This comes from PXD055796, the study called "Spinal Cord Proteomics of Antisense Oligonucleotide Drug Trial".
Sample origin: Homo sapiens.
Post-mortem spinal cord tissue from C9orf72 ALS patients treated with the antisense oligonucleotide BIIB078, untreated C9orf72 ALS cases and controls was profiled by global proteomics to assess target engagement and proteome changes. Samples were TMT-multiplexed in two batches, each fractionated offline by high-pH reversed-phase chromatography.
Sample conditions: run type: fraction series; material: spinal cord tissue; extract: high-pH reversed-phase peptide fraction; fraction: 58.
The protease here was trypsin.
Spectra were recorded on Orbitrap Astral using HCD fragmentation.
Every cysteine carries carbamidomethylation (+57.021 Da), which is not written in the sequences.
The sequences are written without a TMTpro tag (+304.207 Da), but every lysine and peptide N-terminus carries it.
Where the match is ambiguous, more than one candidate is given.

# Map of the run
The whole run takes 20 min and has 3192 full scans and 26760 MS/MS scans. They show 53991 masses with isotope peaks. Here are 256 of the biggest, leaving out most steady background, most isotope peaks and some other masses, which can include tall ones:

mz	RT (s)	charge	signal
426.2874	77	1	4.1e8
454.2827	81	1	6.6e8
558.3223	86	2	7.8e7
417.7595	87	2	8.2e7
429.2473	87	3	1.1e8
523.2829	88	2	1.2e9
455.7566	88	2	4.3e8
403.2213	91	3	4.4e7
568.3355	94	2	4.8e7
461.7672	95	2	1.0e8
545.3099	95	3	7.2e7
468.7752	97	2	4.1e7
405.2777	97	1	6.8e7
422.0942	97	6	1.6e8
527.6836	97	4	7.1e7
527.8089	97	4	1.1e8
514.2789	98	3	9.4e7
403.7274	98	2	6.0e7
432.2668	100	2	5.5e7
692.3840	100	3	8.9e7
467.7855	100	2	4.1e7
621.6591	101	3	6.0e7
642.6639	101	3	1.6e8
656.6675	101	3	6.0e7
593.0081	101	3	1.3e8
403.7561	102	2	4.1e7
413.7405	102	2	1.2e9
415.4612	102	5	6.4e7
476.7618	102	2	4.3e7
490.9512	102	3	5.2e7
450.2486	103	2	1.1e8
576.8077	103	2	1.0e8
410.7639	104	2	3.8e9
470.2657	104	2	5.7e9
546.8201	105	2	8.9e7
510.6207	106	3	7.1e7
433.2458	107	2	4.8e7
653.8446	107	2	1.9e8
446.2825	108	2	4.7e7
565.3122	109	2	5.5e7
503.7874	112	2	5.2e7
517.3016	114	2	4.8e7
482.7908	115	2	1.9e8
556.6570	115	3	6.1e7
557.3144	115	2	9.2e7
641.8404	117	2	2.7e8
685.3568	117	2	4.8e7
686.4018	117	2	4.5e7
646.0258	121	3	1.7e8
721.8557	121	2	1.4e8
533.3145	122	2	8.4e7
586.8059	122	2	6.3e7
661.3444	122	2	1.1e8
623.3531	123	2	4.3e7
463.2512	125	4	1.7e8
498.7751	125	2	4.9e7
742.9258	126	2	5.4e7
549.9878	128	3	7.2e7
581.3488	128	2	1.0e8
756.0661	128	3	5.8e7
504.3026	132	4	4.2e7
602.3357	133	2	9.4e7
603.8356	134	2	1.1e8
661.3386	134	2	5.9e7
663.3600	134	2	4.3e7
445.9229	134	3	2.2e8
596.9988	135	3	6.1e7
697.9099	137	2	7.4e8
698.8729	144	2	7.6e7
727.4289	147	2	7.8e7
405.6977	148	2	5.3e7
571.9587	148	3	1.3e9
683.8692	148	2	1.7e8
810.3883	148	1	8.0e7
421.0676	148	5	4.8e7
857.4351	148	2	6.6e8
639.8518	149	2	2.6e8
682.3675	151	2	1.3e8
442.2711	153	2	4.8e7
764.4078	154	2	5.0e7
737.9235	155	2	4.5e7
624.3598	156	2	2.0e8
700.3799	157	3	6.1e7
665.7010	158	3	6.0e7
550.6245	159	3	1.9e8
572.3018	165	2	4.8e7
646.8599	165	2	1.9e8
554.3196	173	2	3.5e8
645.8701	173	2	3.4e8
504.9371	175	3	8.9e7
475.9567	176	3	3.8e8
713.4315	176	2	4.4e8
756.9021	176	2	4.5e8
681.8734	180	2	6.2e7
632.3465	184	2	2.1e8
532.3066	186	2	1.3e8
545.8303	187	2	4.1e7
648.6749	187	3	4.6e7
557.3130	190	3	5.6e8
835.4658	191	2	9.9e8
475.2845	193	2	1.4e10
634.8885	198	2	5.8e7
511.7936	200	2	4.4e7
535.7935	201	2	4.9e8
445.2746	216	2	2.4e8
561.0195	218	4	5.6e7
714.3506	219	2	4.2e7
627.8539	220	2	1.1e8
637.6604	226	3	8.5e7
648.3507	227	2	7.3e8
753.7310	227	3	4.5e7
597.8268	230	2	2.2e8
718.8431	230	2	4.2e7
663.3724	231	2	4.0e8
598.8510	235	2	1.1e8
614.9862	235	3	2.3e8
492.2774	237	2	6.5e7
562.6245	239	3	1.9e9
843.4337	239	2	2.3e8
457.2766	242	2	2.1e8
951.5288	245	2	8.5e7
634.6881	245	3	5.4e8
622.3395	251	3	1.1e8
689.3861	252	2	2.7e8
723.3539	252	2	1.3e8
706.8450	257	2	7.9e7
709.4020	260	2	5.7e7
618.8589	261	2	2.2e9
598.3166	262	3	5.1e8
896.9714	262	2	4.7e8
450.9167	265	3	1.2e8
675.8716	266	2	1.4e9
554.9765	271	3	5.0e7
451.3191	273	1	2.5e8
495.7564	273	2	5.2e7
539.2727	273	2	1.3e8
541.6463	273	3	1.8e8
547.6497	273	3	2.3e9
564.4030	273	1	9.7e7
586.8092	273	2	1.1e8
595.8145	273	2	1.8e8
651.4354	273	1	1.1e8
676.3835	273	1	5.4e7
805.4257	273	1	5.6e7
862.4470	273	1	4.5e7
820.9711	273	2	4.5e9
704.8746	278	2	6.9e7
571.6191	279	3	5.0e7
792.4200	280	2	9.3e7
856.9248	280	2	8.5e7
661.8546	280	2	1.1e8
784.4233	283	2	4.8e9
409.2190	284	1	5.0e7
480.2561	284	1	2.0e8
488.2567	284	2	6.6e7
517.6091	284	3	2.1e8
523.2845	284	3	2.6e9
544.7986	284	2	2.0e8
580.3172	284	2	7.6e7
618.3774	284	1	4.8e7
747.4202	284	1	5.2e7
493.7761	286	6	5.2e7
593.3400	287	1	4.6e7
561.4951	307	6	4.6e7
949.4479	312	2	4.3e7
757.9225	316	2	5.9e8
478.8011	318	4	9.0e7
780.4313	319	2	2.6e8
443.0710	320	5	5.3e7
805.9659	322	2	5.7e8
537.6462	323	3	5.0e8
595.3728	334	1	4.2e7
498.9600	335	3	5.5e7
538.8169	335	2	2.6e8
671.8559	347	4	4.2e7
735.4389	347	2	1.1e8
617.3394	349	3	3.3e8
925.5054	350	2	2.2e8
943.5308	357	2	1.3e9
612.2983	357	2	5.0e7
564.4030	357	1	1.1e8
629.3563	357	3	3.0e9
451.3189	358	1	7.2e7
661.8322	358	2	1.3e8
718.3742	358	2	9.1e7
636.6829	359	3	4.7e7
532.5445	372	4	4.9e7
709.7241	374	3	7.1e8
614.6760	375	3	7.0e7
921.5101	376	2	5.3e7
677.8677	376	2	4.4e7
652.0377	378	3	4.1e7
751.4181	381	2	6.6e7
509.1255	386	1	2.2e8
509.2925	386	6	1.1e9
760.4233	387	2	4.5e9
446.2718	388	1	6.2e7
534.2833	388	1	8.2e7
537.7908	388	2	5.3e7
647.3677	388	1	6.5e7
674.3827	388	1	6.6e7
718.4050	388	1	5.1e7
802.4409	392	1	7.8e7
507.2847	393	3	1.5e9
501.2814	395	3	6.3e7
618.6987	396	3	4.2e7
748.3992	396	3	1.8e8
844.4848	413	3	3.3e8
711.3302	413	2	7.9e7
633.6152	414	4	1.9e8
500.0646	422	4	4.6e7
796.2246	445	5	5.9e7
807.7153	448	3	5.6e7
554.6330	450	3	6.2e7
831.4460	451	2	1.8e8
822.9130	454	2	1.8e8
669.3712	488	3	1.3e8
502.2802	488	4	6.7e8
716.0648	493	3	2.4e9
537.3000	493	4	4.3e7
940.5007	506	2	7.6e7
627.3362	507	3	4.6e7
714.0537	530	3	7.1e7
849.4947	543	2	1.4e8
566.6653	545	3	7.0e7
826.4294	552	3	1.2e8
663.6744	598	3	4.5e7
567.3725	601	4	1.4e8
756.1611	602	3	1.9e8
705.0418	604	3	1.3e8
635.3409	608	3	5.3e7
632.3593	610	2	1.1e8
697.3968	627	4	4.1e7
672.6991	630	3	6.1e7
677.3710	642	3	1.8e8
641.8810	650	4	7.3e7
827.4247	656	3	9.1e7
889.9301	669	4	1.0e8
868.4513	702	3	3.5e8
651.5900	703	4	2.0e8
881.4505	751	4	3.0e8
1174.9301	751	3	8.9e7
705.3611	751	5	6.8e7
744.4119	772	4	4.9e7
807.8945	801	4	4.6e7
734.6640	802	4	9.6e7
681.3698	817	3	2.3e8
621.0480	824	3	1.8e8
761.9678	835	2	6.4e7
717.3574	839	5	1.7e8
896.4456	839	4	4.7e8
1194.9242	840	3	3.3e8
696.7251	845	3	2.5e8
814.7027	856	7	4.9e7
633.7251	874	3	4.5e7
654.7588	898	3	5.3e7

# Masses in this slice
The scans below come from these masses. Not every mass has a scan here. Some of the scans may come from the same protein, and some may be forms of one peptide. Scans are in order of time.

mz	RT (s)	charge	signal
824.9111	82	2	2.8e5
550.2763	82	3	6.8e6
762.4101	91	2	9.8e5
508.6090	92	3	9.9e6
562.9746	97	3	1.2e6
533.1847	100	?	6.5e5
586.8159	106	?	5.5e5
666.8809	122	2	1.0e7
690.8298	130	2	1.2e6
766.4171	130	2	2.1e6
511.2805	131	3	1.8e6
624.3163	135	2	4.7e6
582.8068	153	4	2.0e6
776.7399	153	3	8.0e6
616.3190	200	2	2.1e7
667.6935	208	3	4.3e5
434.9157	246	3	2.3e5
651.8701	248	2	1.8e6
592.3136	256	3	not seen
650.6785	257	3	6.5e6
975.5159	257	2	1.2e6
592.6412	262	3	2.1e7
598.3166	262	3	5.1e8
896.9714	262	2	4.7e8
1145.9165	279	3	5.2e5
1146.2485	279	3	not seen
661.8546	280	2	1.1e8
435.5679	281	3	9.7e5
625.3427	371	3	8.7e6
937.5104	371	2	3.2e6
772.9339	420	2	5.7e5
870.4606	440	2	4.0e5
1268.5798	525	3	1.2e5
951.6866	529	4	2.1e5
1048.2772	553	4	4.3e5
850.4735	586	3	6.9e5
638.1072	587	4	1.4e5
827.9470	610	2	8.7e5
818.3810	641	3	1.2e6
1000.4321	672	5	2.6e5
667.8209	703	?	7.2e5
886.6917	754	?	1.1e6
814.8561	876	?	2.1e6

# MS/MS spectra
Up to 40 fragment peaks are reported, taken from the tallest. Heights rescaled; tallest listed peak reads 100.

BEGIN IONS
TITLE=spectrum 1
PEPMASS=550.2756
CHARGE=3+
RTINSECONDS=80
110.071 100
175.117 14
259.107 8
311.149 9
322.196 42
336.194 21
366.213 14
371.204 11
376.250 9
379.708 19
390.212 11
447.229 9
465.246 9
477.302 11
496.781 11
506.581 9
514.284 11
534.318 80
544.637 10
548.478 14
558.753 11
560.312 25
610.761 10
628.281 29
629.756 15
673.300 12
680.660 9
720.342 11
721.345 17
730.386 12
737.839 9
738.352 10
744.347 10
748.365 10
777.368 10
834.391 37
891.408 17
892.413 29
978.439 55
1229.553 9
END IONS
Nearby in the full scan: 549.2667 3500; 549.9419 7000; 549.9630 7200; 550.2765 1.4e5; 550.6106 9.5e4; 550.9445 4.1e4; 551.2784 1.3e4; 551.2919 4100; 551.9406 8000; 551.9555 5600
Labelled peaks: y1 at 175.117 | y4 at 447.229 | y5 at 560.312 | y6 at 720.342 | y7 at 777.368 | y8 at 834.391 | y9 at 891.408 | y10 at 978.439 | b1 at 376.250 | b2 at 477.302 | b3 at 534.318 | b4++ at 336.194 | b5++ at 379.708 | b8++ at 465.246 | y13-H2O++ at 628.281 | imm. H at 110.071
Peptide matches:
#1 ATGHSGGGCISQGR: near certain
Source protein: Ketosamine-3-kinase (FN3KRP, Q9HA64)

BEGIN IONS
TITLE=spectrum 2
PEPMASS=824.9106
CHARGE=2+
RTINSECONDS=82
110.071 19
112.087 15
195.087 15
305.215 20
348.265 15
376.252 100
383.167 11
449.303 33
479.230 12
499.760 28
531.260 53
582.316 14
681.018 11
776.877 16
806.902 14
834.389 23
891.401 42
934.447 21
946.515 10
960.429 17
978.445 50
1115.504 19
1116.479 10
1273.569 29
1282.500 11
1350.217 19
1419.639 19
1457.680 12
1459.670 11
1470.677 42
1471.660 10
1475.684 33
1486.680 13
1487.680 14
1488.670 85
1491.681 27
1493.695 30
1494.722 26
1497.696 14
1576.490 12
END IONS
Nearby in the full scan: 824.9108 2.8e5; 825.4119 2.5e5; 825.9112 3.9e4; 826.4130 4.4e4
Same neutral mass as scan 1, in a different charge state and at about the same time. Shared peaks include scan 1's b1, y8 and y10.
Labelled peaks: y8 at 834.389 | y10 at 978.445 | y11 at 1115.504 | y13 at 1273.569 | b1 at 376.252 | y10-H2O at 960.429 | b13-NH3 at 1457.680 | a2 at 449.303 | internal-TGHS at 383.167 | imm. H at 110.071 | imm. R-NH3 at 112.087 | whole tag at 305.215
Peptide matches:
#1 ATGHSGGGCISQGR: very likely
Source protein: Ketosamine-3-kinase (FN3KRP, Q9HA64)

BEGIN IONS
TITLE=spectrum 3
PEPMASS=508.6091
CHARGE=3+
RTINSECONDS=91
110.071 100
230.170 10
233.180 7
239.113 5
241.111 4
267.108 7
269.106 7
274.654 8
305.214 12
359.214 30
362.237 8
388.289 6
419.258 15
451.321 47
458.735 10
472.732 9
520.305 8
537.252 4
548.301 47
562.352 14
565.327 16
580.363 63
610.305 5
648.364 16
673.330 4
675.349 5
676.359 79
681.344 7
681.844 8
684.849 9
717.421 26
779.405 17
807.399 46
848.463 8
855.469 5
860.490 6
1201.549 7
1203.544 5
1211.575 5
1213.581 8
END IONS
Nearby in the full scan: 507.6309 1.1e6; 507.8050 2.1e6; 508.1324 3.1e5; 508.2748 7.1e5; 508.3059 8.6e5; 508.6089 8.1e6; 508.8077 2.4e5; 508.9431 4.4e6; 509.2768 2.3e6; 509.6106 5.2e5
Labelled peaks: y1 at 451.321 | y2 at 580.363 | y3 at 717.421 | y3++ at 359.214 | y4 at 848.463 | b1 at 362.237 | b2 at 419.258 | b3 at 548.301 | b4 at 676.359 | b5 at 807.399 | b6++ at 472.732 | b7++ at 537.252 | y2-H2O at 562.352 | a3 at 520.305 | a4 at 648.364 | a5 at 779.405 | internal-HE-CO at 239.113 | internal-MH-CO at 241.111 | internal-HE at 267.108 | internal-MH at 269.106 | imm. H at 110.071 | whole tag at 305.214
Peptide matches:
#1 GGEQMHEK: near certain
Source protein: Apelin receptor (APLNR, P35414)

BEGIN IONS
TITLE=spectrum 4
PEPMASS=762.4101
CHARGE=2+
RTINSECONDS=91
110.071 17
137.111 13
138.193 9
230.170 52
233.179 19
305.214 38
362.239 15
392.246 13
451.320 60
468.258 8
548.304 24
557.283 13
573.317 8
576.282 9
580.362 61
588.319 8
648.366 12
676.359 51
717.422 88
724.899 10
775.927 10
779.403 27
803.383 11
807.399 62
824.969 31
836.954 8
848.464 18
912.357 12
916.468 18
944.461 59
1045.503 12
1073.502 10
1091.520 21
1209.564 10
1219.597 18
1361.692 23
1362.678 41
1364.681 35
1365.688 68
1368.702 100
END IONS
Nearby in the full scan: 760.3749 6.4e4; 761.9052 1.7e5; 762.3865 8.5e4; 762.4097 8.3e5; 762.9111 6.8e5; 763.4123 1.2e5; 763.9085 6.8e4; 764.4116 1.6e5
The same neutral mass as scan 3, at another charge and at about the same time. Shared peaks include scan 3's b1, b3, b4, b5, y1, y2, y3 and y4.
Labelled peaks: y1 at 451.320 | y2 at 580.362 | y3 at 717.422 | y4 at 848.464 | b1 at 362.239 | b3 at 548.304 | b4 at 676.359 | b5 at 807.399 | b6 at 944.461 | b7 at 1073.502 | a4 at 648.366 | a5 at 779.403 | a6 at 916.468 | a7 at 1045.503 | imm. H at 110.071 | whole tag at 305.214
Peptide matches:
#1 GGEQMHEK: near certain
Source protein: Apelin receptor (APLNR, P35414)

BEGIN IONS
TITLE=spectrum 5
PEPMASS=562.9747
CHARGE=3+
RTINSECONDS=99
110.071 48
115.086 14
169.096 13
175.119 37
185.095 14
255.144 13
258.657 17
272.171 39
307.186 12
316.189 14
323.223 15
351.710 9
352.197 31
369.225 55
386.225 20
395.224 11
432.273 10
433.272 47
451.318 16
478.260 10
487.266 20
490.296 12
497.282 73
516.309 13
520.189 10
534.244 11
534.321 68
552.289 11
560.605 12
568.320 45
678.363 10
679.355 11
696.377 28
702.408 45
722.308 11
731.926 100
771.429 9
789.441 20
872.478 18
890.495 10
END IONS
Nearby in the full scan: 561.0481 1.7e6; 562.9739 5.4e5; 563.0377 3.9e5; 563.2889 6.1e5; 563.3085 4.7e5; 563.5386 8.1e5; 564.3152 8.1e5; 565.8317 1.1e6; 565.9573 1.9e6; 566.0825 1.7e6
Labelled peaks: y1 at 175.119 | y2 at 272.171 | y3 at 369.225 | y5 at 497.282 | y6 at 568.320 | y7 at 696.377 | b1 at 433.272 | b2 at 534.321 | b4 at 702.408 | b5 at 789.441 | b6 at 890.495 | y2-NH3 at 255.144 | y3-NH3 at 352.197 | y7-NH3 at 679.355 | b2-H2O at 516.309 | b5-H2O at 771.429 | b6-H2O at 872.478 | internal-PA at 169.096
Peptide matches:
#1 QTPASTTQAGAPPR: near certain
Source protein: Calpastatin (CAST, P20810)

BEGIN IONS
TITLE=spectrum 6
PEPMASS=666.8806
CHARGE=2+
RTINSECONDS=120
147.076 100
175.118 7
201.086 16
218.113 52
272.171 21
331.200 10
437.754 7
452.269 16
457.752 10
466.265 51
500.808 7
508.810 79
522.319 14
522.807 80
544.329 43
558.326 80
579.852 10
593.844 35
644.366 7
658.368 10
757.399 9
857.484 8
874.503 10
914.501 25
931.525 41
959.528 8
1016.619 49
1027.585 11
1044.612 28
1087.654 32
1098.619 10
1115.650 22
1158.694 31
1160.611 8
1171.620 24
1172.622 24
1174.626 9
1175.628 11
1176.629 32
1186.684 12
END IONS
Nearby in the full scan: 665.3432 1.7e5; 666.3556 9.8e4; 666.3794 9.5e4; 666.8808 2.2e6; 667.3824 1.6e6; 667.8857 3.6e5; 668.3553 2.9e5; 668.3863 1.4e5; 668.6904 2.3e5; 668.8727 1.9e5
Labelled peaks: y1 at 147.076 | y2 at 218.113 | b5 at 874.503 | b5++ at 437.754 | b6 at 931.525 | b6++ at 466.265 | b7 at 1044.612 | b7++ at 522.807 | b8 at 1115.650 | b8++ at 558.326 | b9 at 1186.684 | b9++ at 593.844 | y2-NH3 at 201.086 | b3-NH3 at 644.366 | b5-NH3 at 857.484 | b6-NH3 at 914.501 | b6-NH3++ at 457.752 | b7-NH3 at 1027.585 | b8-NH3 at 1098.619 | a7 at 1016.619 | a8 at 1087.654 | a9 at 1158.694 | p-NH3++ at 658.368
Peptide matches:
#1 RAEVNGLAAQ: near certain
Source protein: Fructose-bisphosphate aldolase C (ALDOC, P09972)

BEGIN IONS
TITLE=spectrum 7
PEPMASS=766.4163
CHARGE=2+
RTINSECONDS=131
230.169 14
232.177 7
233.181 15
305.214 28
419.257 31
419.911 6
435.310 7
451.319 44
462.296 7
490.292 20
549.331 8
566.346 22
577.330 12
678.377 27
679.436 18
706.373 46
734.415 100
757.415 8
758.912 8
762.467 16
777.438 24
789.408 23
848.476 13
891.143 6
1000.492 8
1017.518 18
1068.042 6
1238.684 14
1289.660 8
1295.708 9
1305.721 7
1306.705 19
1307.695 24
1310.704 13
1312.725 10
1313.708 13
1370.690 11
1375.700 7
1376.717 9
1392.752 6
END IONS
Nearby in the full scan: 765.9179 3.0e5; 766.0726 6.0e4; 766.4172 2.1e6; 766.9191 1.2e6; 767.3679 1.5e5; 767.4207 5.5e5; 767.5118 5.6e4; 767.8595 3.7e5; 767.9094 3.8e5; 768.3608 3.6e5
Labelled peaks: y1 at 451.319 | y2 at 566.346 | y3 at 679.436 | b1 at 419.257 | b2 at 490.292 | b3 at 577.330 | b4 at 706.373 | y4-CH4SO at 762.467 | b5-CH4SO at 789.408 | b7-CH4SO at 1017.518 | a2 at 462.296 | a3 at 549.331 | a4 at 678.377 | p-CH4SO++ at 734.415 | p-H2O++ at 757.415 | whole tag at 305.214
Peptide matches:
#1 NASEM[Oxidation]IDK: near certain
Source protein: ATP synthase F(1) complex subunit gamma, mitochondrial (ATP5F1C, P36542)

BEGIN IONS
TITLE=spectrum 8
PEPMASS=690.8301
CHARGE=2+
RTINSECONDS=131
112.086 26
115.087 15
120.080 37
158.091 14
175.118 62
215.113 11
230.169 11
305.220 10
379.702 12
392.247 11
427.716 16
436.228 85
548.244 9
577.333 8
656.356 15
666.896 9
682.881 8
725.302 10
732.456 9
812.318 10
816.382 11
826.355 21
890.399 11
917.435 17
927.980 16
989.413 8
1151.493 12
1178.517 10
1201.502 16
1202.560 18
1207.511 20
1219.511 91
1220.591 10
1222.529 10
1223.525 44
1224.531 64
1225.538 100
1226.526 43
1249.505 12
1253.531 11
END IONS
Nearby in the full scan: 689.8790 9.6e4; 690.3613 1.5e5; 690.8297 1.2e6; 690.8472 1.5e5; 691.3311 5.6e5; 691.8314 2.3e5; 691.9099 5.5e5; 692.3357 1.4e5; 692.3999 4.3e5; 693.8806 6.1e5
Labelled peaks: y1 at 175.118 | y4 at 436.228 | y6 at 725.302 | y7 at 826.355 | y8 at 989.413 | b1 at 392.247 | b3 at 656.356 | b4 at 816.382 | y1-NH3 at 158.091 | y5-NH3 at 548.244 | imm. R-NH3 at 112.086 | imm. F at 120.080
Peptide matches:
#1 SYTCEGGFR: near certain
Source protein: Complement factor H (CFH, P08603)

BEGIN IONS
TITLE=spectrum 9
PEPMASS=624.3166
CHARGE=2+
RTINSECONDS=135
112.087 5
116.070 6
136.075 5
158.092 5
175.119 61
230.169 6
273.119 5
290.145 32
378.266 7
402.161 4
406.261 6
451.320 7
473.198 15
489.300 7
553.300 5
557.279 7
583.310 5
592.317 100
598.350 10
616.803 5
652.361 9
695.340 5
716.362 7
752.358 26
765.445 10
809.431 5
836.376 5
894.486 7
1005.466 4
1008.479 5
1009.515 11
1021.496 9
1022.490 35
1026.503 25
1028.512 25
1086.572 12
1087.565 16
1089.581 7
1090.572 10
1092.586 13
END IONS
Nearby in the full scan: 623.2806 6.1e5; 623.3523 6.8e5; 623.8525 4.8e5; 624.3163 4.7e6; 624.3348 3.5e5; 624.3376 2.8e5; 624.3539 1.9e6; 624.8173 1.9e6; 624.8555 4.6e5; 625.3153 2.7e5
Labelled peaks: y1 at 175.119 | y2 at 290.145 | y5 at 695.340 | b1 at 406.261 | b2 at 553.300 | b3 at 716.362 | y1-NH3 at 158.092 | y2-NH3 at 273.119 | y3-NH3 at 402.161 | b2-CH4SO at 489.300 | b3-CH4SO at 652.361 | b4-CH4SO at 765.445 | b5-CH4SO at 894.486 | b6-CH4SO at 1009.515 | a1 at 378.266 | p-CH4SO++ at 592.317 | imm. R-NH3 at 112.087 | imm. Y at 136.075
Peptide matches:
#1 TM[Oxidation]YLEDR: near certain
Source protein: Ras-related protein Rab-6A (RAB6A, P20340) (or a close relative)

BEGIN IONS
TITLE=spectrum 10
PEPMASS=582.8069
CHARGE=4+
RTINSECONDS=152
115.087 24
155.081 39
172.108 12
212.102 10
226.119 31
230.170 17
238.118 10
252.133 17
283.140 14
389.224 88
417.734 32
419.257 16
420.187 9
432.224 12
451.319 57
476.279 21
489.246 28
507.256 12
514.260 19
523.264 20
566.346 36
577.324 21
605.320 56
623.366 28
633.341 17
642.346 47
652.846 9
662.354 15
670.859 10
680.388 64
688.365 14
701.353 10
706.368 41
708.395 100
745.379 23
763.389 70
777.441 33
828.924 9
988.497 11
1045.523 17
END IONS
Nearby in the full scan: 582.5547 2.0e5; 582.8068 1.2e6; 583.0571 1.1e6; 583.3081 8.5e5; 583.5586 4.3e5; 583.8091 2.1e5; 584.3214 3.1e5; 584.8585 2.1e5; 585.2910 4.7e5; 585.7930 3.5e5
Labelled peaks: y1 at 451.319 | y2 at 566.346 | y3 at 623.366 | y4 at 680.388 | y5 at 777.441 | y5++ at 389.224 | y6++ at 417.734 | y11++ at 642.346 | y12++ at 670.859 | b1 at 419.257 | b2 at 476.279 | b3 at 605.320 | b4 at 706.368 | b5 at 763.389 | b7 at 988.497 | b8 at 1045.523 | y11-H2O++ at 633.341 | b5-H2O at 745.379 | a3 at 577.324 | internal-GP at 155.081 | internal-GPG at 212.102 | internal-PQ at 226.119 | internal-GPP at 252.133 | internal-GPQ at 283.140 | internal-PPGPTG at 507.256
Peptide matches:
#1 NGETGPQGPPGPTGPGGDK: near certain
Source protein: Collagen alpha-1(III) chain (COL3A1, P02461)

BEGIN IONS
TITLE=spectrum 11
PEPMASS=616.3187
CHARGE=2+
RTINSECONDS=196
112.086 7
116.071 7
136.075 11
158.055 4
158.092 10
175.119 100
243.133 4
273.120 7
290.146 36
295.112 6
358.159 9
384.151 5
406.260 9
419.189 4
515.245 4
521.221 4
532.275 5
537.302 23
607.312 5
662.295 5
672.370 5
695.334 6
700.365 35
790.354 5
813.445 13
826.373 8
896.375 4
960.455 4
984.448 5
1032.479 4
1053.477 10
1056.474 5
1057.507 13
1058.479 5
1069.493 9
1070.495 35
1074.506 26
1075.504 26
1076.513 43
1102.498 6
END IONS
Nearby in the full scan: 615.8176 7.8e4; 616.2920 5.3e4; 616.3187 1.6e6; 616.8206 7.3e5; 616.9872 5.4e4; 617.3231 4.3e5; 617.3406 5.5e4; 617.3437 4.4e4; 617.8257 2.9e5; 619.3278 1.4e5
Against scan 9, the neutral mass is about 16.00 Da lighter. The peaks in common include that scan's b1, y1, y2 and y5. Moved by the same mass: scan 9's b2 to 537.302, b3 to 700.365.
Labelled peaks: y1 at 175.119 | y2 at 290.146 | y3 at 419.189 | y4 at 532.275 | y5 at 695.334 | y6 at 826.373 | b1 at 406.260 | b2 at 537.302 | b3 at 700.365 | b4 at 813.445 | b6 at 1057.507 | y1-NH3 at 158.092 | y2-NH3 at 273.120 | y4-NH3 at 515.245 | a3 at 672.370 | p-H2O++ at 607.312 | internal-LE at 243.133 | internal-MY at 295.112 | internal-LED at 358.159 | internal-YLED at 521.221 | imm. R-NH3 at 112.086 | imm. Y at 136.075
Peptide matches:
#1 TMYLEDR: near certain
Source protein: Ras-related protein Rab-6A (RAB6A, P20340) (or a close relative)

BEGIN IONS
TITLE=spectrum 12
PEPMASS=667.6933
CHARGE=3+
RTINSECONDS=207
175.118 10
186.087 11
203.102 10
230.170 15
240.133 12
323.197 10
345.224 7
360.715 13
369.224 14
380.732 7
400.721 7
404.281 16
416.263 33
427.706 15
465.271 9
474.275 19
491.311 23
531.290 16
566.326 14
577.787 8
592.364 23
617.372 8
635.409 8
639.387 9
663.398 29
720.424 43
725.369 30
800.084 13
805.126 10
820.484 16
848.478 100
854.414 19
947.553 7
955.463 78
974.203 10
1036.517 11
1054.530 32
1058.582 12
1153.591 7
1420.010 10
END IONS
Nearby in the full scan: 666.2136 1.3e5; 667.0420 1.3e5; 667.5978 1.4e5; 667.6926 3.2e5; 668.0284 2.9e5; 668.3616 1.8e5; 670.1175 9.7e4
Labelled peaks: y1 at 175.118 | y3 at 345.224 | y4 at 416.263 | y5 at 531.290 | y7 at 725.369 | y8 at 854.414 | y8++ at 427.706 | y9 at 955.463 | y10 at 1054.530 | y11 at 1153.591 | b1 at 404.281 | b2 at 491.311 | b3 at 592.364 | b4 at 663.398 | b5 at 720.424 | b6 at 848.478 | b7 at 947.553 | y10-H2O at 1036.517 | a4 at 635.409 | a6 at 820.484 | internal-GQ at 186.087
Peptide matches:
#1 VSTAGQVVTEGHDAGLR: near certain
Source protein: Periaxin (PRX, Q9BXM0)

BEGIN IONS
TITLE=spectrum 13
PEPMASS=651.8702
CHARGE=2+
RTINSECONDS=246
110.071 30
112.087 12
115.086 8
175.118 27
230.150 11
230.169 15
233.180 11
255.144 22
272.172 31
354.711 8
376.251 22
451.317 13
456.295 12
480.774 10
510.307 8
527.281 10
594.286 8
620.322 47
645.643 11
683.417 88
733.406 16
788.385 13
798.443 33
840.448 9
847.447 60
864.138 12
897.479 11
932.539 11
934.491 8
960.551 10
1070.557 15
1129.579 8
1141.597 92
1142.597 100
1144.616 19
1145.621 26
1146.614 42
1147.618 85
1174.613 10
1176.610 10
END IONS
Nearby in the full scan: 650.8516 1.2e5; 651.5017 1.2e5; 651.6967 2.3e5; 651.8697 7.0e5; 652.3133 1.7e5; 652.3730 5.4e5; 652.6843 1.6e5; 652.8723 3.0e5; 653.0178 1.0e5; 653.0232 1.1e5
Labelled peaks: y1 at 175.118 | y2 at 272.172 | y4 at 456.295 | y6 at 683.417 | y7 at 798.443 | b1 at 376.251 | b3 at 620.322 | b4 at 733.406 | b5 at 847.447 | b6 at 960.551 | y2-NH3 at 255.144 | a6 at 932.539 | imm. R-NH3 at 112.087
Peptide matches:
#1 AEDLNIAPR: near certain
Source protein: 2-aminoethanethiol dioxygenase (ADO, Q96SZ5)

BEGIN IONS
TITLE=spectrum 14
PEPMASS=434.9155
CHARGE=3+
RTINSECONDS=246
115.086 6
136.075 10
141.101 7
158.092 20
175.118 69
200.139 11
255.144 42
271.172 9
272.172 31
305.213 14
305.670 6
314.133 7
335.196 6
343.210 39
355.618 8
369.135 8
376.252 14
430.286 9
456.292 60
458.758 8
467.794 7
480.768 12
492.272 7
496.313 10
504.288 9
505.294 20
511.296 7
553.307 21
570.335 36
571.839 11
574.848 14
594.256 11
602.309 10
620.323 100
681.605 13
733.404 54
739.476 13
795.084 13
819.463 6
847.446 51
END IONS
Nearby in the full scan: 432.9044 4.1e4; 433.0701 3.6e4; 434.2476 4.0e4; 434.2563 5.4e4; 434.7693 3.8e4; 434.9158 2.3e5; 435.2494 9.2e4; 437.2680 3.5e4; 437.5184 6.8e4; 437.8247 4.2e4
Same neutral mass as scan 13, at another charge and at about the same time. Shared peaks include that scan's b1, b3, b4, b5, y1, y2 and y4.
Labelled peaks: y1 at 175.118 | y2 at 272.172 | y3 at 343.210 | y4 at 456.292 | y5 at 570.335 | b1 at 376.252 | b2 at 505.294 | b3 at 620.323 | b4 at 733.404 | b5 at 847.446 | y1-NH3 at 158.092 | y2-NH3 at 255.144 | y5-NH3 at 553.307 | b3-H2O at 602.309 | whole tag at 305.213
Peptide matches:
#1 AEDLNIAPR: near certain
Source protein: 2-aminoethanethiol dioxygenase (ADO, Q96SZ5)

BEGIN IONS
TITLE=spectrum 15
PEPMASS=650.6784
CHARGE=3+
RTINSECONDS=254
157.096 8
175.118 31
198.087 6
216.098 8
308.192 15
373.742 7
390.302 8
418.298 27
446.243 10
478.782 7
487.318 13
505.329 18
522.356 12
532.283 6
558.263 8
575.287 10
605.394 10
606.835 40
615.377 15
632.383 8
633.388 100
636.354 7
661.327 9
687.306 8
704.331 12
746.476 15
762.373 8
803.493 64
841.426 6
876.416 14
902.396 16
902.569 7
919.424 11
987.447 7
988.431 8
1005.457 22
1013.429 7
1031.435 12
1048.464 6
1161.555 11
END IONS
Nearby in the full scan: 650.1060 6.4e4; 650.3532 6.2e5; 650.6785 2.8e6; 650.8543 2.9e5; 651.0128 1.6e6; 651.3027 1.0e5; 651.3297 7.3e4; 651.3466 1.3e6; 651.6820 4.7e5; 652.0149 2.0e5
Labelled peaks: y1 at 175.118 | y3 at 446.243 | y4 at 575.287 | y5 at 704.331 | y7 at 919.424 | y8 at 1048.464 | b1 at 418.298 | b2 at 505.329 | b3 at 633.388 | b4 at 746.476 | b5 at 803.493 | b6 at 902.569 | y4-NH3 at 558.263 | y5-NH3 at 687.306 | y7-NH3 at 902.396 | y8-NH3 at 1031.435 | b2-H2O at 487.318 | b3-H2O at 615.377 | a1 at 390.302 | a3 at 605.394 | internal-GV at 157.096 | internal-SQ-H2O at 198.087 | internal-SQ at 216.098
Peptide matches:
#1 LSQIGVENTEENR[Deamidated]R: very likely
Source protein: Fructose-bisphosphate aldolase C (ALDOC, P09972)

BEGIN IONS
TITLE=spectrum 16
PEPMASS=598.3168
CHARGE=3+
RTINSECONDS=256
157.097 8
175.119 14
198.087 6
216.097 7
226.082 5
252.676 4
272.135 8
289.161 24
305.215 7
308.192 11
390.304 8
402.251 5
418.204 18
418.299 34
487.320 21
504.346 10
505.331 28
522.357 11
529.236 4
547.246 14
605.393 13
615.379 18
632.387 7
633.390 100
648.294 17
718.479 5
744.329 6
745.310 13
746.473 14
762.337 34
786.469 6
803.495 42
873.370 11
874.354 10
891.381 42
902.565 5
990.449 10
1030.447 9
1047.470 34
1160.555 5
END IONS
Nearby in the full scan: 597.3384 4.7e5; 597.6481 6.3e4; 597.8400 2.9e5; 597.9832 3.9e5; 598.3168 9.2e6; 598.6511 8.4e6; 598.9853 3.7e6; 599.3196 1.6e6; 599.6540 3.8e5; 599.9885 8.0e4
Compared with scan 15, the neutral mass is about 157.08 Da lighter. The peaks in common include scan 15's b1, b2, b3, b4, b5, b6 and y1. Shifted by that mass: that scan's y3 to 289.161 (y2 here), y4 to 418.204 (y3 here), y5 to 547.246 (y4 here), y7 to 762.337 (y6 here), y8 to 891.381 (y7 here).
Labelled peaks: y1 at 175.119 | y2 at 289.161 | y3 at 418.204 | y4 at 547.246 | y5 at 648.294 | y6 at 762.337 | y7 at 891.381 | y8 at 990.449 | y9 at 1047.470 | y10 at 1160.555 | b1 at 418.299 | b2 at 505.331 | b3 at 633.390 | b4 at 746.473 | b5 at 803.495 | b6 at 902.565 | y2-NH3 at 272.135 | y4-H2O at 529.236 | y6-H2O at 744.329 | y6-NH3 at 745.310 | y7-H2O at 873.370 | y7-NH3 at 874.354 | y9-NH3 at 1030.447 | b2-H2O at 487.320 | b3-H2O at 615.379 | b5-NH3 at 786.469 | a1 at 390.304 | a3 at 605.393 | a4 at 718.479 | internal-GV at 157.097 | internal-SQ-H2O at 198.087 | internal-SQ at 216.097 | whole tag at 305.215
Peptide matches:
#1 LSQIGVENTEENR: near certain
Source protein: Fructose-bisphosphate aldolase C (ALDOC, P09972)

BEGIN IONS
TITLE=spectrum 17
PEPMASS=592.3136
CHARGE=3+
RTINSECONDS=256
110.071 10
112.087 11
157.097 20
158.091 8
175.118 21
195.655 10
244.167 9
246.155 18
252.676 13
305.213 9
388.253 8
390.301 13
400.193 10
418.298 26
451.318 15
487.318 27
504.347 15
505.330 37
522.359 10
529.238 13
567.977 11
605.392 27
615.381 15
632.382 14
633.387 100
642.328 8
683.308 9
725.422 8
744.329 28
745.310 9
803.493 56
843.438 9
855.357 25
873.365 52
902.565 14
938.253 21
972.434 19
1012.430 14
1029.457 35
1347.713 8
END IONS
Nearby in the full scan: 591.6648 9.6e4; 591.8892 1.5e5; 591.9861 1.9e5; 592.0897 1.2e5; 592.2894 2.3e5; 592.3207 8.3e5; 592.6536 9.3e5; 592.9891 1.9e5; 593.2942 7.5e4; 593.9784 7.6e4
Relative to scan 16, the neutral mass is about 18.01 Da lighter. Recurring here: that scan's b1, b2, b3, b5, b6 and y1. Shifted by that mass: scan 16's y3 to 400.193, y4 to 529.238, y6 to 744.329, y7 to 873.365, y8 to 972.434.
Labelled peaks: y1 at 175.118 | y3 at 400.193 | y4 at 529.238 | y6 at 744.329 | y7 at 873.365 | y8 at 972.434 | y9 at 1029.457 | b1 at 418.298 | b2 at 505.330 | b3 at 633.387 | b5 at 803.493 | b6 at 902.565 | y1-NH3 at 158.091 | y7-H2O at 855.357 | y9-NH3 at 1012.430 | b2-H2O at 487.318 | b3-H2O at 615.381 | a1 at 390.301 | a3 at 605.392 | internal-GV at 157.097 | imm. R-NH3 at 112.087 | whole tag at 305.213
Peptide matches:
#1 LSQIGVENTEE[Dehydrated]NR: likely
#2 LSQIGVENTE[Dehydrated]ENR: long shot
#3 LSQIGVENT[Dehydrated]EENR: long shot
Source protein: Fructose-bisphosphate aldolase C (ALDOC, P09972)

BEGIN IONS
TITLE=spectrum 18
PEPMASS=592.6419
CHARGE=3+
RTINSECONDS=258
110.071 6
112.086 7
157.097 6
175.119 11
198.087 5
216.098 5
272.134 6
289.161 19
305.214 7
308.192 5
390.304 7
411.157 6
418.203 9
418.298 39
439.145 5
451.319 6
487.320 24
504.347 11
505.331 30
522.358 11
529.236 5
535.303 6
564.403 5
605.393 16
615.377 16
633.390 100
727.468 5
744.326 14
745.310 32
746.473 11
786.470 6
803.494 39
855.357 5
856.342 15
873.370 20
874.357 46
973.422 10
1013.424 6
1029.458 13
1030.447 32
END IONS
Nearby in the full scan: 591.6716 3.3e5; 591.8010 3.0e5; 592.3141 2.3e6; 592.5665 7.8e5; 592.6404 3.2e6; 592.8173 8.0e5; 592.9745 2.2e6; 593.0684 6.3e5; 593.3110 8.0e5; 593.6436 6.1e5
Relative to scan 16, the neutral mass is about 17.02 Da lighter. Shared peaks include scan 16's b1, b2, b3, b4, b5, y1, y2 and y3. Moved by the same mass: that scan's y6 to 745.310, y7 to 874.357, y8 to 973.422, y9 to 1030.447.
Labelled peaks: y1 at 175.119 | y2 at 289.161 | y3 at 418.203 | y6 at 745.310 | y7 at 874.357 | y8 at 973.422 | y9 at 1030.447 | b1 at 418.298 | b2 at 505.331 | b3 at 633.390 | b4 at 746.473 | b5 at 803.494 | y2-NH3 at 272.134 | y4-H2O at 529.236 | y7-H2O at 856.342 | y9-NH3 at 1013.424 | b2-H2O at 487.320 | b3-H2O at 615.377 | b5-NH3 at 786.470 | a1 at 390.304 | a3 at 605.393 | internal-GV at 157.097 | internal-SQ-H2O at 198.087 | internal-SQ at 216.098 | imm. R-NH3 at 112.086 | whole tag at 305.214
Peptide matches:
#1 LSQIGVEN[Ammonia-loss]TEENR: likely
Source protein: Fructose-bisphosphate aldolase C (ALDOC, P09972), if the peptide is right

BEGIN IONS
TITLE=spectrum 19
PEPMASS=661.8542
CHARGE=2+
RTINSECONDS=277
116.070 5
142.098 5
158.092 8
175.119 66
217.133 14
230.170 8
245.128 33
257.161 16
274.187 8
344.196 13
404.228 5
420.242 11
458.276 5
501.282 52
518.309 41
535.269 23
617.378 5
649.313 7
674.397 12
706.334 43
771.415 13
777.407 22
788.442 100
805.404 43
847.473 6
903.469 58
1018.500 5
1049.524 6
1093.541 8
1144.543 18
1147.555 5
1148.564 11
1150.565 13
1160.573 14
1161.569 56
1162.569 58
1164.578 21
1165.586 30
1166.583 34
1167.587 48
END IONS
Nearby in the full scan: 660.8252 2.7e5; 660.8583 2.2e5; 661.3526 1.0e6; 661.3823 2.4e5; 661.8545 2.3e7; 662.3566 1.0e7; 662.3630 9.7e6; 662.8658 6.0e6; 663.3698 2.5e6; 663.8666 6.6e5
Labelled peaks: y1 at 175.119 | y2 at 274.187 | y4 at 518.309 | y5 at 617.378 | y6 at 674.397 | y7 at 788.442 | y8 at 903.469 | b1 at 420.242 | b2 at 535.269 | b3 at 649.313 | b4 at 706.334 | b5 at 805.404 | b7 at 1049.524 | y1-NH3 at 158.092 | y2-NH3 at 257.161 | y3-NH3 at 404.228 | y4-NH3 at 501.282 | y7-NH3 at 771.415 | a5 at 777.407 | internal-PF-CO at 217.133 | internal-PF at 245.128 | internal-VPF at 344.196
Peptide matches:
#1 DDNGVPFVR: near certain
Source protein: Fructose-bisphosphate aldolase C (ALDOC, P09972)

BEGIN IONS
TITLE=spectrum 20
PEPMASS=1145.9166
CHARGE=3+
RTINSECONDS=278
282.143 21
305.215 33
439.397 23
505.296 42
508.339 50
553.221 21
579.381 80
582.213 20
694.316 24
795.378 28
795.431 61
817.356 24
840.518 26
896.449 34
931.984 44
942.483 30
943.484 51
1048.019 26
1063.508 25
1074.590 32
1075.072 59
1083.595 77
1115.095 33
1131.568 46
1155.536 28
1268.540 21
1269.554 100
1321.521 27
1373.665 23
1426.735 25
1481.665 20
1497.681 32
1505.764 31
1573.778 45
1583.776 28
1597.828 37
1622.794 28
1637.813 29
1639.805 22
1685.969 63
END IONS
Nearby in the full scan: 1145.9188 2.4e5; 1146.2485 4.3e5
Labelled peaks: y2 at 508.339 | y3 at 579.381 | y14++ at 1083.595 | b2 at 505.296 | b5 at 896.449 | b8 at 1269.554 | y11-NH3 at 1505.764 | y14-H2O++ at 1074.590 | y14-NH3++ at 1075.072 | whole tag at 305.215
Peptide matches:
#1 EANNYEEDPNKPTSWTENQAGK with an M+1 precursor: toss-up
Source protein: Secretogranin-3 (SCG3, Q8WXD2), if the peptide is right

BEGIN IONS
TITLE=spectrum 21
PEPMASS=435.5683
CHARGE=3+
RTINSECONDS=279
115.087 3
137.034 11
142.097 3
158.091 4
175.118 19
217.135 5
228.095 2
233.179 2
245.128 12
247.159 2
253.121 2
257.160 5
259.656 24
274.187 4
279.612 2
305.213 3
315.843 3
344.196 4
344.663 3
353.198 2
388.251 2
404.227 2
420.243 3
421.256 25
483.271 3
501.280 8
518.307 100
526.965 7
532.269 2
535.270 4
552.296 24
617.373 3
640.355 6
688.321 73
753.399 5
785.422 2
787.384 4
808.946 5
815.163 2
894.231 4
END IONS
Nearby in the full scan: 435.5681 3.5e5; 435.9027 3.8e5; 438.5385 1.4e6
Labelled peaks: -
Peptide matches: not identified

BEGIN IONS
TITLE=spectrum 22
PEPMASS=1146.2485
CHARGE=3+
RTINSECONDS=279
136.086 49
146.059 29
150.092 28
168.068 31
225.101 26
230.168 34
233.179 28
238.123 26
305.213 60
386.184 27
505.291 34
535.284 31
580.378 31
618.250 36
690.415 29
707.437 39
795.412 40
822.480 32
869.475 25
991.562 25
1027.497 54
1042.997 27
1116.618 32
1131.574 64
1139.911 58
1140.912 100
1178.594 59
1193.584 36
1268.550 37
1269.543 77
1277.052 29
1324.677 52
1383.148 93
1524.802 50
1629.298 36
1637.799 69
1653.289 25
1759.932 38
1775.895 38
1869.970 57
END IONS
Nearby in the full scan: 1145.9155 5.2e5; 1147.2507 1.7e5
Labelled peaks: y4 at 707.437 | y9 at 1324.677 | b2 at 505.291 | b8 at 1269.543 | y4-NH3 at 690.415 | p-NH3+++ at 1139.911 | whole tag at 305.213
Peptide matches:
#1 EANNYEEDPNKPTSWTENQAGK with an M+2 precursor: toss-up
Source protein: Secretogranin-3 (SCG3, Q8WXD2), if the peptide is right

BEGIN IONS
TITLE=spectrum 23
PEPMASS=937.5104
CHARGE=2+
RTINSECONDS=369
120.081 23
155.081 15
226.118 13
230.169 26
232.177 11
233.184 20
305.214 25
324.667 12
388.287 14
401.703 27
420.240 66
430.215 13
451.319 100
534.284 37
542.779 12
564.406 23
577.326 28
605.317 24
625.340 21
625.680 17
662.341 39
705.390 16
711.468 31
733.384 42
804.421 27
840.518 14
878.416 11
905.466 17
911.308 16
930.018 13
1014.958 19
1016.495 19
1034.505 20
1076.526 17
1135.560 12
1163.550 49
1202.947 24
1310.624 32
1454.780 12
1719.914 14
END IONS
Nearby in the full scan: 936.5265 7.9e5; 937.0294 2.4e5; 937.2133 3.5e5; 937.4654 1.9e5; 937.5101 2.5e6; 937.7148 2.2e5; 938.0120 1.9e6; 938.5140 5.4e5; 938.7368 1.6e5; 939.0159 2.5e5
Labelled peaks: y1 at 451.319 | y2 at 564.406 | y3 at 711.468 | y4 at 840.518 | y11 at 1454.780 | b1 at 420.240 | b2 at 534.284 | b3 at 605.317 | b4 at 662.341 | b5 at 733.384 | b6 at 804.421 | b7 at 905.466 | b8 at 1034.505 | b9 at 1163.550 | b10 at 1310.624 | b8-H2O at 1016.495 | a3 at 577.326 | a9 at 1135.560 | imm. F at 120.081 | whole tag at 305.214
Peptide matches:
#1 DNAGAATEEFIK: near certain
Source protein: Fructose-bisphosphate aldolase C (ALDOC, P09972)

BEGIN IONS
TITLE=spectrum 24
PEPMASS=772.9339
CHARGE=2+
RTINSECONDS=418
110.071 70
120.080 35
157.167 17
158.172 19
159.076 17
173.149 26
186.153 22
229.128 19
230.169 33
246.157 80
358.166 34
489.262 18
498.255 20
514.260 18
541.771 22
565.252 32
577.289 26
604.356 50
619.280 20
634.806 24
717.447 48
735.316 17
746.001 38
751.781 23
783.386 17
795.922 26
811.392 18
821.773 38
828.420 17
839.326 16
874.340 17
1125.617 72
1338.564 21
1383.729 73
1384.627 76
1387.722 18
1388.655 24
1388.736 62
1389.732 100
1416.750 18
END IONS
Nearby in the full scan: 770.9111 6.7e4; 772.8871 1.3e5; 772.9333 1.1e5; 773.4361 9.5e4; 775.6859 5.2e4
Labelled peaks: y2 at 246.157 | y8 at 828.420 | y11 at 1125.617 | b3 at 604.356 | b4 at 717.447 | y2-NH3 at 229.128 | y3-NH3 at 358.166 | y8-NH3 at 811.392 | y10-NH3++ at 498.255
Peptide matches:
#1 DLALPGAEVEAR: likely
Source protein: Periaxin (PRX, Q9BXM0), if the peptide is right

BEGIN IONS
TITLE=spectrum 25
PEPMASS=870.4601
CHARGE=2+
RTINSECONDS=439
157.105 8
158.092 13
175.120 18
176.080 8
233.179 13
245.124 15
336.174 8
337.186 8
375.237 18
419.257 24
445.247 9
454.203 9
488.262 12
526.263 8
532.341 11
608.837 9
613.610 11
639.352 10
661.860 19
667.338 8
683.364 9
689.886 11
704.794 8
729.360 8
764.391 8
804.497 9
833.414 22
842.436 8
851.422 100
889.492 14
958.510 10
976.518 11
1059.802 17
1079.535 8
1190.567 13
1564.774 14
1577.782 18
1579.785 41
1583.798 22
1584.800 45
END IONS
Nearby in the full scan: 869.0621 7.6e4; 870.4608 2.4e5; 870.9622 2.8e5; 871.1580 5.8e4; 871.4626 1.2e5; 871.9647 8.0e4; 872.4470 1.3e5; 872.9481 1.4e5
Labelled peaks: y1 at 175.120 | y3 at 375.237 | y5 at 667.338 | y6 at 764.391 | y7 at 851.422 | y9 at 1079.535 | b1 at 419.257 | b2 at 532.341 | b5 at 889.492 | b6 at 976.518 | y1-NH3 at 158.092 | y2-NH3 at 245.124 | y7-H2O at 833.414 | y10-H2O at 1190.567 | b6-H2O at 958.510
Peptide matches:
#1 NIEIDSPYEISR: near certain
Source protein: Dolichyl-diphosphooligosaccharide--protein glycosyltransferase subunit 1 (RPN1, P04843)

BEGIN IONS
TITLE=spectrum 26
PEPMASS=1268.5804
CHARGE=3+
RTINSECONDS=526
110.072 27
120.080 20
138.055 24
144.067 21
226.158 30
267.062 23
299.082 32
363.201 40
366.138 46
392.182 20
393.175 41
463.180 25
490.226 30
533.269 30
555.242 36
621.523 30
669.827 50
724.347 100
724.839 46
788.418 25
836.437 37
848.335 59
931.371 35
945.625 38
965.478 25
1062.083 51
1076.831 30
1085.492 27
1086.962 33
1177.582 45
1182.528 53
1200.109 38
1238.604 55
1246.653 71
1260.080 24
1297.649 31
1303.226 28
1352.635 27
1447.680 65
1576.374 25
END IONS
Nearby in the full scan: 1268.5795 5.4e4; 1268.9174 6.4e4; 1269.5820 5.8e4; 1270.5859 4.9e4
Labelled peaks: y9 at 1085.492 | y10 at 1182.528 | y13 at 1447.680 | y13++ at 724.347 | b6 at 836.437 | b7 at 965.478 | b9 at 1238.604 | internal-PPAP at 363.201 | internal-QYT at 393.175 | internal-FGEE at 463.180 | imm. F at 120.080
Peptide matches:
#1 QASTGSELCSPSPGSGSFGEEPPAPQYTGPFCGR: toss-up
Source protein: SAM and SH3 domain-containing protein 3 (SASH3, O75995), if the peptide is right

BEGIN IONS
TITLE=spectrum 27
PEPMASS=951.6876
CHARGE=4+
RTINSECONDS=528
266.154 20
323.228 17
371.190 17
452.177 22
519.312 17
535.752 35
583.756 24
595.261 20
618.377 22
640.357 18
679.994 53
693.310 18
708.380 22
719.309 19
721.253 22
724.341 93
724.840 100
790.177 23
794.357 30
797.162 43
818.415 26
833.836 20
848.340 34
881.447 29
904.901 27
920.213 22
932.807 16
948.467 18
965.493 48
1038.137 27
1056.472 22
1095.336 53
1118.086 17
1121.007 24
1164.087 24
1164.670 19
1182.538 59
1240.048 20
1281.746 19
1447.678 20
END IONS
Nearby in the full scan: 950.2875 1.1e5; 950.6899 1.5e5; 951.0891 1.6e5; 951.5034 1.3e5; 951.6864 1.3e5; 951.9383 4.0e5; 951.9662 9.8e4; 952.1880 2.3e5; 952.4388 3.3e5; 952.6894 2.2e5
Labelled peaks: y6 at 693.310 | y7 at 794.357 | y10 at 1182.538 | y13 at 1447.678 | y13++ at 724.341 | y24++ at 1240.048 | b7 at 965.493 | b7-NH3 at 948.467 | y13++ isotope at 724.840
Peptide matches:
#1 QASTGSELCSPSPGSGSFGEEPPAPQYTGPFCGR: toss-up
Source protein: SAM and SH3 domain-containing protein 3 (SASH3, O75995), if the peptide is right

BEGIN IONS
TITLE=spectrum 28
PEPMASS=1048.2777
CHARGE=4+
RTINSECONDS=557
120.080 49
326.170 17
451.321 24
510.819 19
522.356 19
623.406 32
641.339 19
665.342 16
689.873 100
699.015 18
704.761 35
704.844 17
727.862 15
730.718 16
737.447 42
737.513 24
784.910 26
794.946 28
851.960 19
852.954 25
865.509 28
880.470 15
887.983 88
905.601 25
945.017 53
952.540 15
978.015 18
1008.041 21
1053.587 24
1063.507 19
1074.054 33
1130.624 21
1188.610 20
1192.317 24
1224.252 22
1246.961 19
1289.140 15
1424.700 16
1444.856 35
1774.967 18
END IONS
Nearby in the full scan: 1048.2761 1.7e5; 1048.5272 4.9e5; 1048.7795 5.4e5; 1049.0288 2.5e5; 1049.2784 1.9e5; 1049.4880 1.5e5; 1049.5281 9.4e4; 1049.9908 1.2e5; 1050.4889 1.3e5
Labelled peaks: y1 at 451.321 | y2 at 522.356 | y3 at 623.406 | y4 at 737.447 | y5 at 865.509 | y6 at 952.540 | y7 at 1053.587 | y12++ at 784.910 | b1 at 737.513 | b3 at 905.601 | b4++ at 510.819 | b7++ at 689.873 | b9++ at 794.946 | b11 at 1774.967 | b11++ at 887.983 | b15++ at 1074.054 | b16++ at 1130.624 | y11-NH3++ at 727.862 | b14-NH3++ at 1008.041 | internal-DPI at 326.170
Peptide matches:
#1 KPADDQDPIDALSGDLDSCPSTTETSQNTAK: near certain
Source protein: Calpastatin (CAST, P20810)

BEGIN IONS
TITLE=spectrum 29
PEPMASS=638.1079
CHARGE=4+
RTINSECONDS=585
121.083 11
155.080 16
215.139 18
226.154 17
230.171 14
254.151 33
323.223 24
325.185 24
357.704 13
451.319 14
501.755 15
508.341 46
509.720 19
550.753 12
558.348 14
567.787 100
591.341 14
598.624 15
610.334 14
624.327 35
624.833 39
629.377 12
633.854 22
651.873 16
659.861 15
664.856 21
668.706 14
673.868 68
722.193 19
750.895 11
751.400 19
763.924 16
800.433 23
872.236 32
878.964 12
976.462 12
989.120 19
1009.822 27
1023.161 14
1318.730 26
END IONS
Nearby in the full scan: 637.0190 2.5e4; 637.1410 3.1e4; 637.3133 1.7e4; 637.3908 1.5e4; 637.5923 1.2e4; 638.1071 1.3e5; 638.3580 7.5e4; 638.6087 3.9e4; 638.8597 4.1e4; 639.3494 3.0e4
Labelled peaks: y1 at 451.319 | y2 at 508.341 | y10++ at 651.873 | b8++ at 567.787 | b9++ at 624.327 | b10++ at 673.868 | b12++ at 750.895 | b13++ at 800.433 | b10-H2O++ at 664.856 | p-NH3++++ at 633.854 | internal-VPG at 254.151 | internal-PGVA at 325.185 | b9++ isotope at 624.833 | b12++ isotope at 751.400
Peptide matches:
#1 GRDTEAAELVPGVAELEGK: very likely
Source protein: Periaxin (PRX, Q9BXM0)

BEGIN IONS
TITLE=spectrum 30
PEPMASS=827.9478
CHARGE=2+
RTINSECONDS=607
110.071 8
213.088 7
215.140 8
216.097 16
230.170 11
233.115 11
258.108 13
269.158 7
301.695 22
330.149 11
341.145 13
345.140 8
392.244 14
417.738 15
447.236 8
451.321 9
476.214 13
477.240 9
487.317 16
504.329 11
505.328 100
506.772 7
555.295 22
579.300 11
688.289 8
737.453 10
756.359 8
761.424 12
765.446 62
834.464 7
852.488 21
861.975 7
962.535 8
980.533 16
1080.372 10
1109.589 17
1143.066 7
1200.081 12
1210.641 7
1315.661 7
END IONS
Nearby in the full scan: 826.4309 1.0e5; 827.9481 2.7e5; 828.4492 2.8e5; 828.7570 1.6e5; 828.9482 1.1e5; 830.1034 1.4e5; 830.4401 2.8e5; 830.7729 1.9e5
Labelled peaks: y2 at 233.115 | b1 at 392.244 | b2 at 505.328 | b4 at 765.446 | b5 at 852.488 | b6 at 980.533 | b7 at 1109.589 | b8 at 1210.641 | b2-H2O at 487.317 | b5-H2O at 834.464 | b6-H2O at 962.535 | a4 at 737.453 | internal-TL at 215.140 | internal-SQ at 216.097 | internal-QE at 258.108 | internal-SQE at 345.140 | internal-PYSQ at 476.214
Peptide matches:
#1 SIPYSQETLVVD: near certain
Source protein: Apelin receptor (APLNR, P35414)

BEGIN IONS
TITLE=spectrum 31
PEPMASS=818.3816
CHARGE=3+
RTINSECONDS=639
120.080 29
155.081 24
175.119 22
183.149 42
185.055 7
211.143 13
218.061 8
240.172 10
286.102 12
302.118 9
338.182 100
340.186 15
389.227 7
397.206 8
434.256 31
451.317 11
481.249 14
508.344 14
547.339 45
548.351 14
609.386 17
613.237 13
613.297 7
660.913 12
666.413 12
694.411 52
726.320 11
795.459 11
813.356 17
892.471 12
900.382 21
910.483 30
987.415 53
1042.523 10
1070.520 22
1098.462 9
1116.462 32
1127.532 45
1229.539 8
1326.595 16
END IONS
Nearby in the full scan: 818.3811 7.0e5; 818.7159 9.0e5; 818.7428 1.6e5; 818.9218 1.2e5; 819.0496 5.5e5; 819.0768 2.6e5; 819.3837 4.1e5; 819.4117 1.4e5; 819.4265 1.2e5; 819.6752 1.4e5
Labelled peaks: y1 at 175.119 | y2 at 338.182 | y4 at 613.237 | y5 at 726.320 | y6 at 813.356 | y7 at 900.382 | y8 at 987.415 | y9 at 1116.462 | y10 at 1229.539 | y11 at 1326.595 | b1 at 434.256 | b2 at 547.339 | b3 at 694.411 | b4 at 795.459 | b5 at 910.483 | b6 at 1070.520 | b7 at 1127.532 | y9-H2O at 1098.462 | b5-H2O at 892.471 | a3 at 666.413 | a6 at 1042.523 | internal-GP at 155.081 | internal-PL-CO at 183.149 | internal-PL at 211.143 | internal-CG at 218.061 | internal-PLE at 340.186 | internal-GPLE at 397.206 | imm. F at 120.080
Peptide matches:
#1 ELFTDCGPLESSSLCDYR: near certain
Source protein: H(+)/Cl(-) exchange transporter 3 (CLCN3, P51790)

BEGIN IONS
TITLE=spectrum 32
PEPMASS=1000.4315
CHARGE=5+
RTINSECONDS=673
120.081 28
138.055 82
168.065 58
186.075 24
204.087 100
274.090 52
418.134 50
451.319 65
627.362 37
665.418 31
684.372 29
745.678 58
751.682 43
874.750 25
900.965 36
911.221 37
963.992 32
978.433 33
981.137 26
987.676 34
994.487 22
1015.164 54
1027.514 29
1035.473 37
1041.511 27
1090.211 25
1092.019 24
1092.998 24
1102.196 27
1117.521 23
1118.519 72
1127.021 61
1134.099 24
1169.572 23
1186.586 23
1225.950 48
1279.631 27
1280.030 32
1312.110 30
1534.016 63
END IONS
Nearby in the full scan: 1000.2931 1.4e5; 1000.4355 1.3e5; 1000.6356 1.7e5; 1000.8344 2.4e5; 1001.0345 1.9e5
Labelled peaks: -
Peptide matches: no confident match

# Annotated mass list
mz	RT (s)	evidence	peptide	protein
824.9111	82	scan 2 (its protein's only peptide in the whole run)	ATGHSGGGCISQGR	FN3KRP (rests on one peptide)
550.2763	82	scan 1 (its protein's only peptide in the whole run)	ATGHSGGGCISQGR	FN3KRP (rests on one peptide)
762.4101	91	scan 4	GGEQMHEK	APLNR
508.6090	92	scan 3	GGEQMHEK	APLNR
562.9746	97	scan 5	QTPASTTQAGAPPR	CAST
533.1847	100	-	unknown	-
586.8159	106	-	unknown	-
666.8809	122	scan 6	RAEVNGLAAQ	ALDOC
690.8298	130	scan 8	SYTCEGGFR	CFH
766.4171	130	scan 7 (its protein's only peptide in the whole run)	NASEM[Oxidation]IDK	ATP5F1C (rests on one peptide)
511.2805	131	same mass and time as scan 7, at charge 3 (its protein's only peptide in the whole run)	NASEM[Oxidation]IDK	ATP5F1C (rests on one peptide)
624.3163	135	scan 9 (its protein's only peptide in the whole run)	TM[Oxidation]YLEDR	RAB6A (or a close relative) (rests on one peptide)
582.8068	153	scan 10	NGETGPQGPPGPTGPGGDK	COL3A1
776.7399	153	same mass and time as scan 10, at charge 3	NGETGPQGPPGPTGPGGDK	COL3A1
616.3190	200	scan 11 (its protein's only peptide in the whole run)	TMYLEDR	RAB6A (or a close relative) (rests on one peptide)
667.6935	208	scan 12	VSTAGQVVTEGHDAGLR	PRX
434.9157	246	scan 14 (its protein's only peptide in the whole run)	AEDLNIAPR	ADO (rests on one peptide)
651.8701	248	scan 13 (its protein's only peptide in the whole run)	AEDLNIAPR	ADO (rests on one peptide)
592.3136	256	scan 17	LSQIGVENTEE[Dehydrated]NR (site uncertain)	ALDOC
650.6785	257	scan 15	LSQIGVENTEENR[Deamidated]R	ALDOC
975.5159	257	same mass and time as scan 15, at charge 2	LSQIGVENTEENR[Deamidated]R	ALDOC
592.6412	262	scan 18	LSQIGVEN[Ammonia-loss]TEENR (uncertain)	ALDOC, if the peptide is right
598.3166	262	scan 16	LSQIGVENTEENR	ALDOC
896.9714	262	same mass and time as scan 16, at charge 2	LSQIGVENTEENR	ALDOC
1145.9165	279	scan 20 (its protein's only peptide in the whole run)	EANNYEEDPNKPTSWTENQAGK with an M+1 precursor (uncertain)	SCG3, if the peptide is right (rests on one peptide)
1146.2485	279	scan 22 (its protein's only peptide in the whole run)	EANNYEEDPNKPTSWTENQAGK with an M+2 precursor (uncertain)	SCG3, if the peptide is right (rests on one peptide)
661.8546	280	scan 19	DDNGVPFVR	ALDOC
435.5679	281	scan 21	unknown	-
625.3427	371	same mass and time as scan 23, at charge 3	DNAGAATEEFIK	ALDOC
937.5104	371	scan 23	DNAGAATEEFIK	ALDOC
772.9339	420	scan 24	DLALPGAEVEAR (uncertain)	PRX, if the peptide is right
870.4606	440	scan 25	NIEIDSPYEISR	RPN1
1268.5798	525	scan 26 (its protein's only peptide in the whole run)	QASTGSELCSPSPGSGSFGEEPPAPQYTGPFCGR (uncertain)	SASH3, if the peptide is right (rests on one peptide)
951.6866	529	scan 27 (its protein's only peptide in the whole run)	QASTGSELCSPSPGSGSFGEEPPAPQYTGPFCGR (uncertain)	SASH3, if the peptide is right (rests on one peptide)
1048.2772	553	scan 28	KPADDQDPIDALSGDLDSCPSTTETSQNTAK	CAST
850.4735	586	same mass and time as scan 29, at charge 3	GRDTEAAELVPGVAELEGK	PRX
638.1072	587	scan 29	GRDTEAAELVPGVAELEGK	PRX
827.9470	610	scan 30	SIPYSQETLVVD	APLNR
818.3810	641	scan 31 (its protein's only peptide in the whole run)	ELFTDCGPLESSSLCDYR	CLCN3 (rests on one peptide)
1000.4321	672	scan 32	unknown	-
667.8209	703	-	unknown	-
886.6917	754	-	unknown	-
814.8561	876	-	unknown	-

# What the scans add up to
- Scans 3, 4 and 30: 2 peptides of Apelin receptor (APLNR, P35414). These scans cover residues 361-380 of its 380 residues.
- Scans 5 and 28: 2 peptides of Calpastatin (CAST, P20810). These scans cover residues 545-558 and 643-673 of its 708 residues.
- Scans 6, 15, 16, 17, 19 and 23: 5 peptides of Fructose-bisphosphate aldolase C (ALDOC, P09972). These scans cover residues 44-57, 88-96 and 319-340 of its 364 residues. Scan 18 may belong here too.
- Scans 12 and 29: 2 peptides of Periaxin (PRX, Q9BXM0). These scans cover residues 1030-1048 and 1128-1144 of its 1461 residues. Scan 24 may belong here too.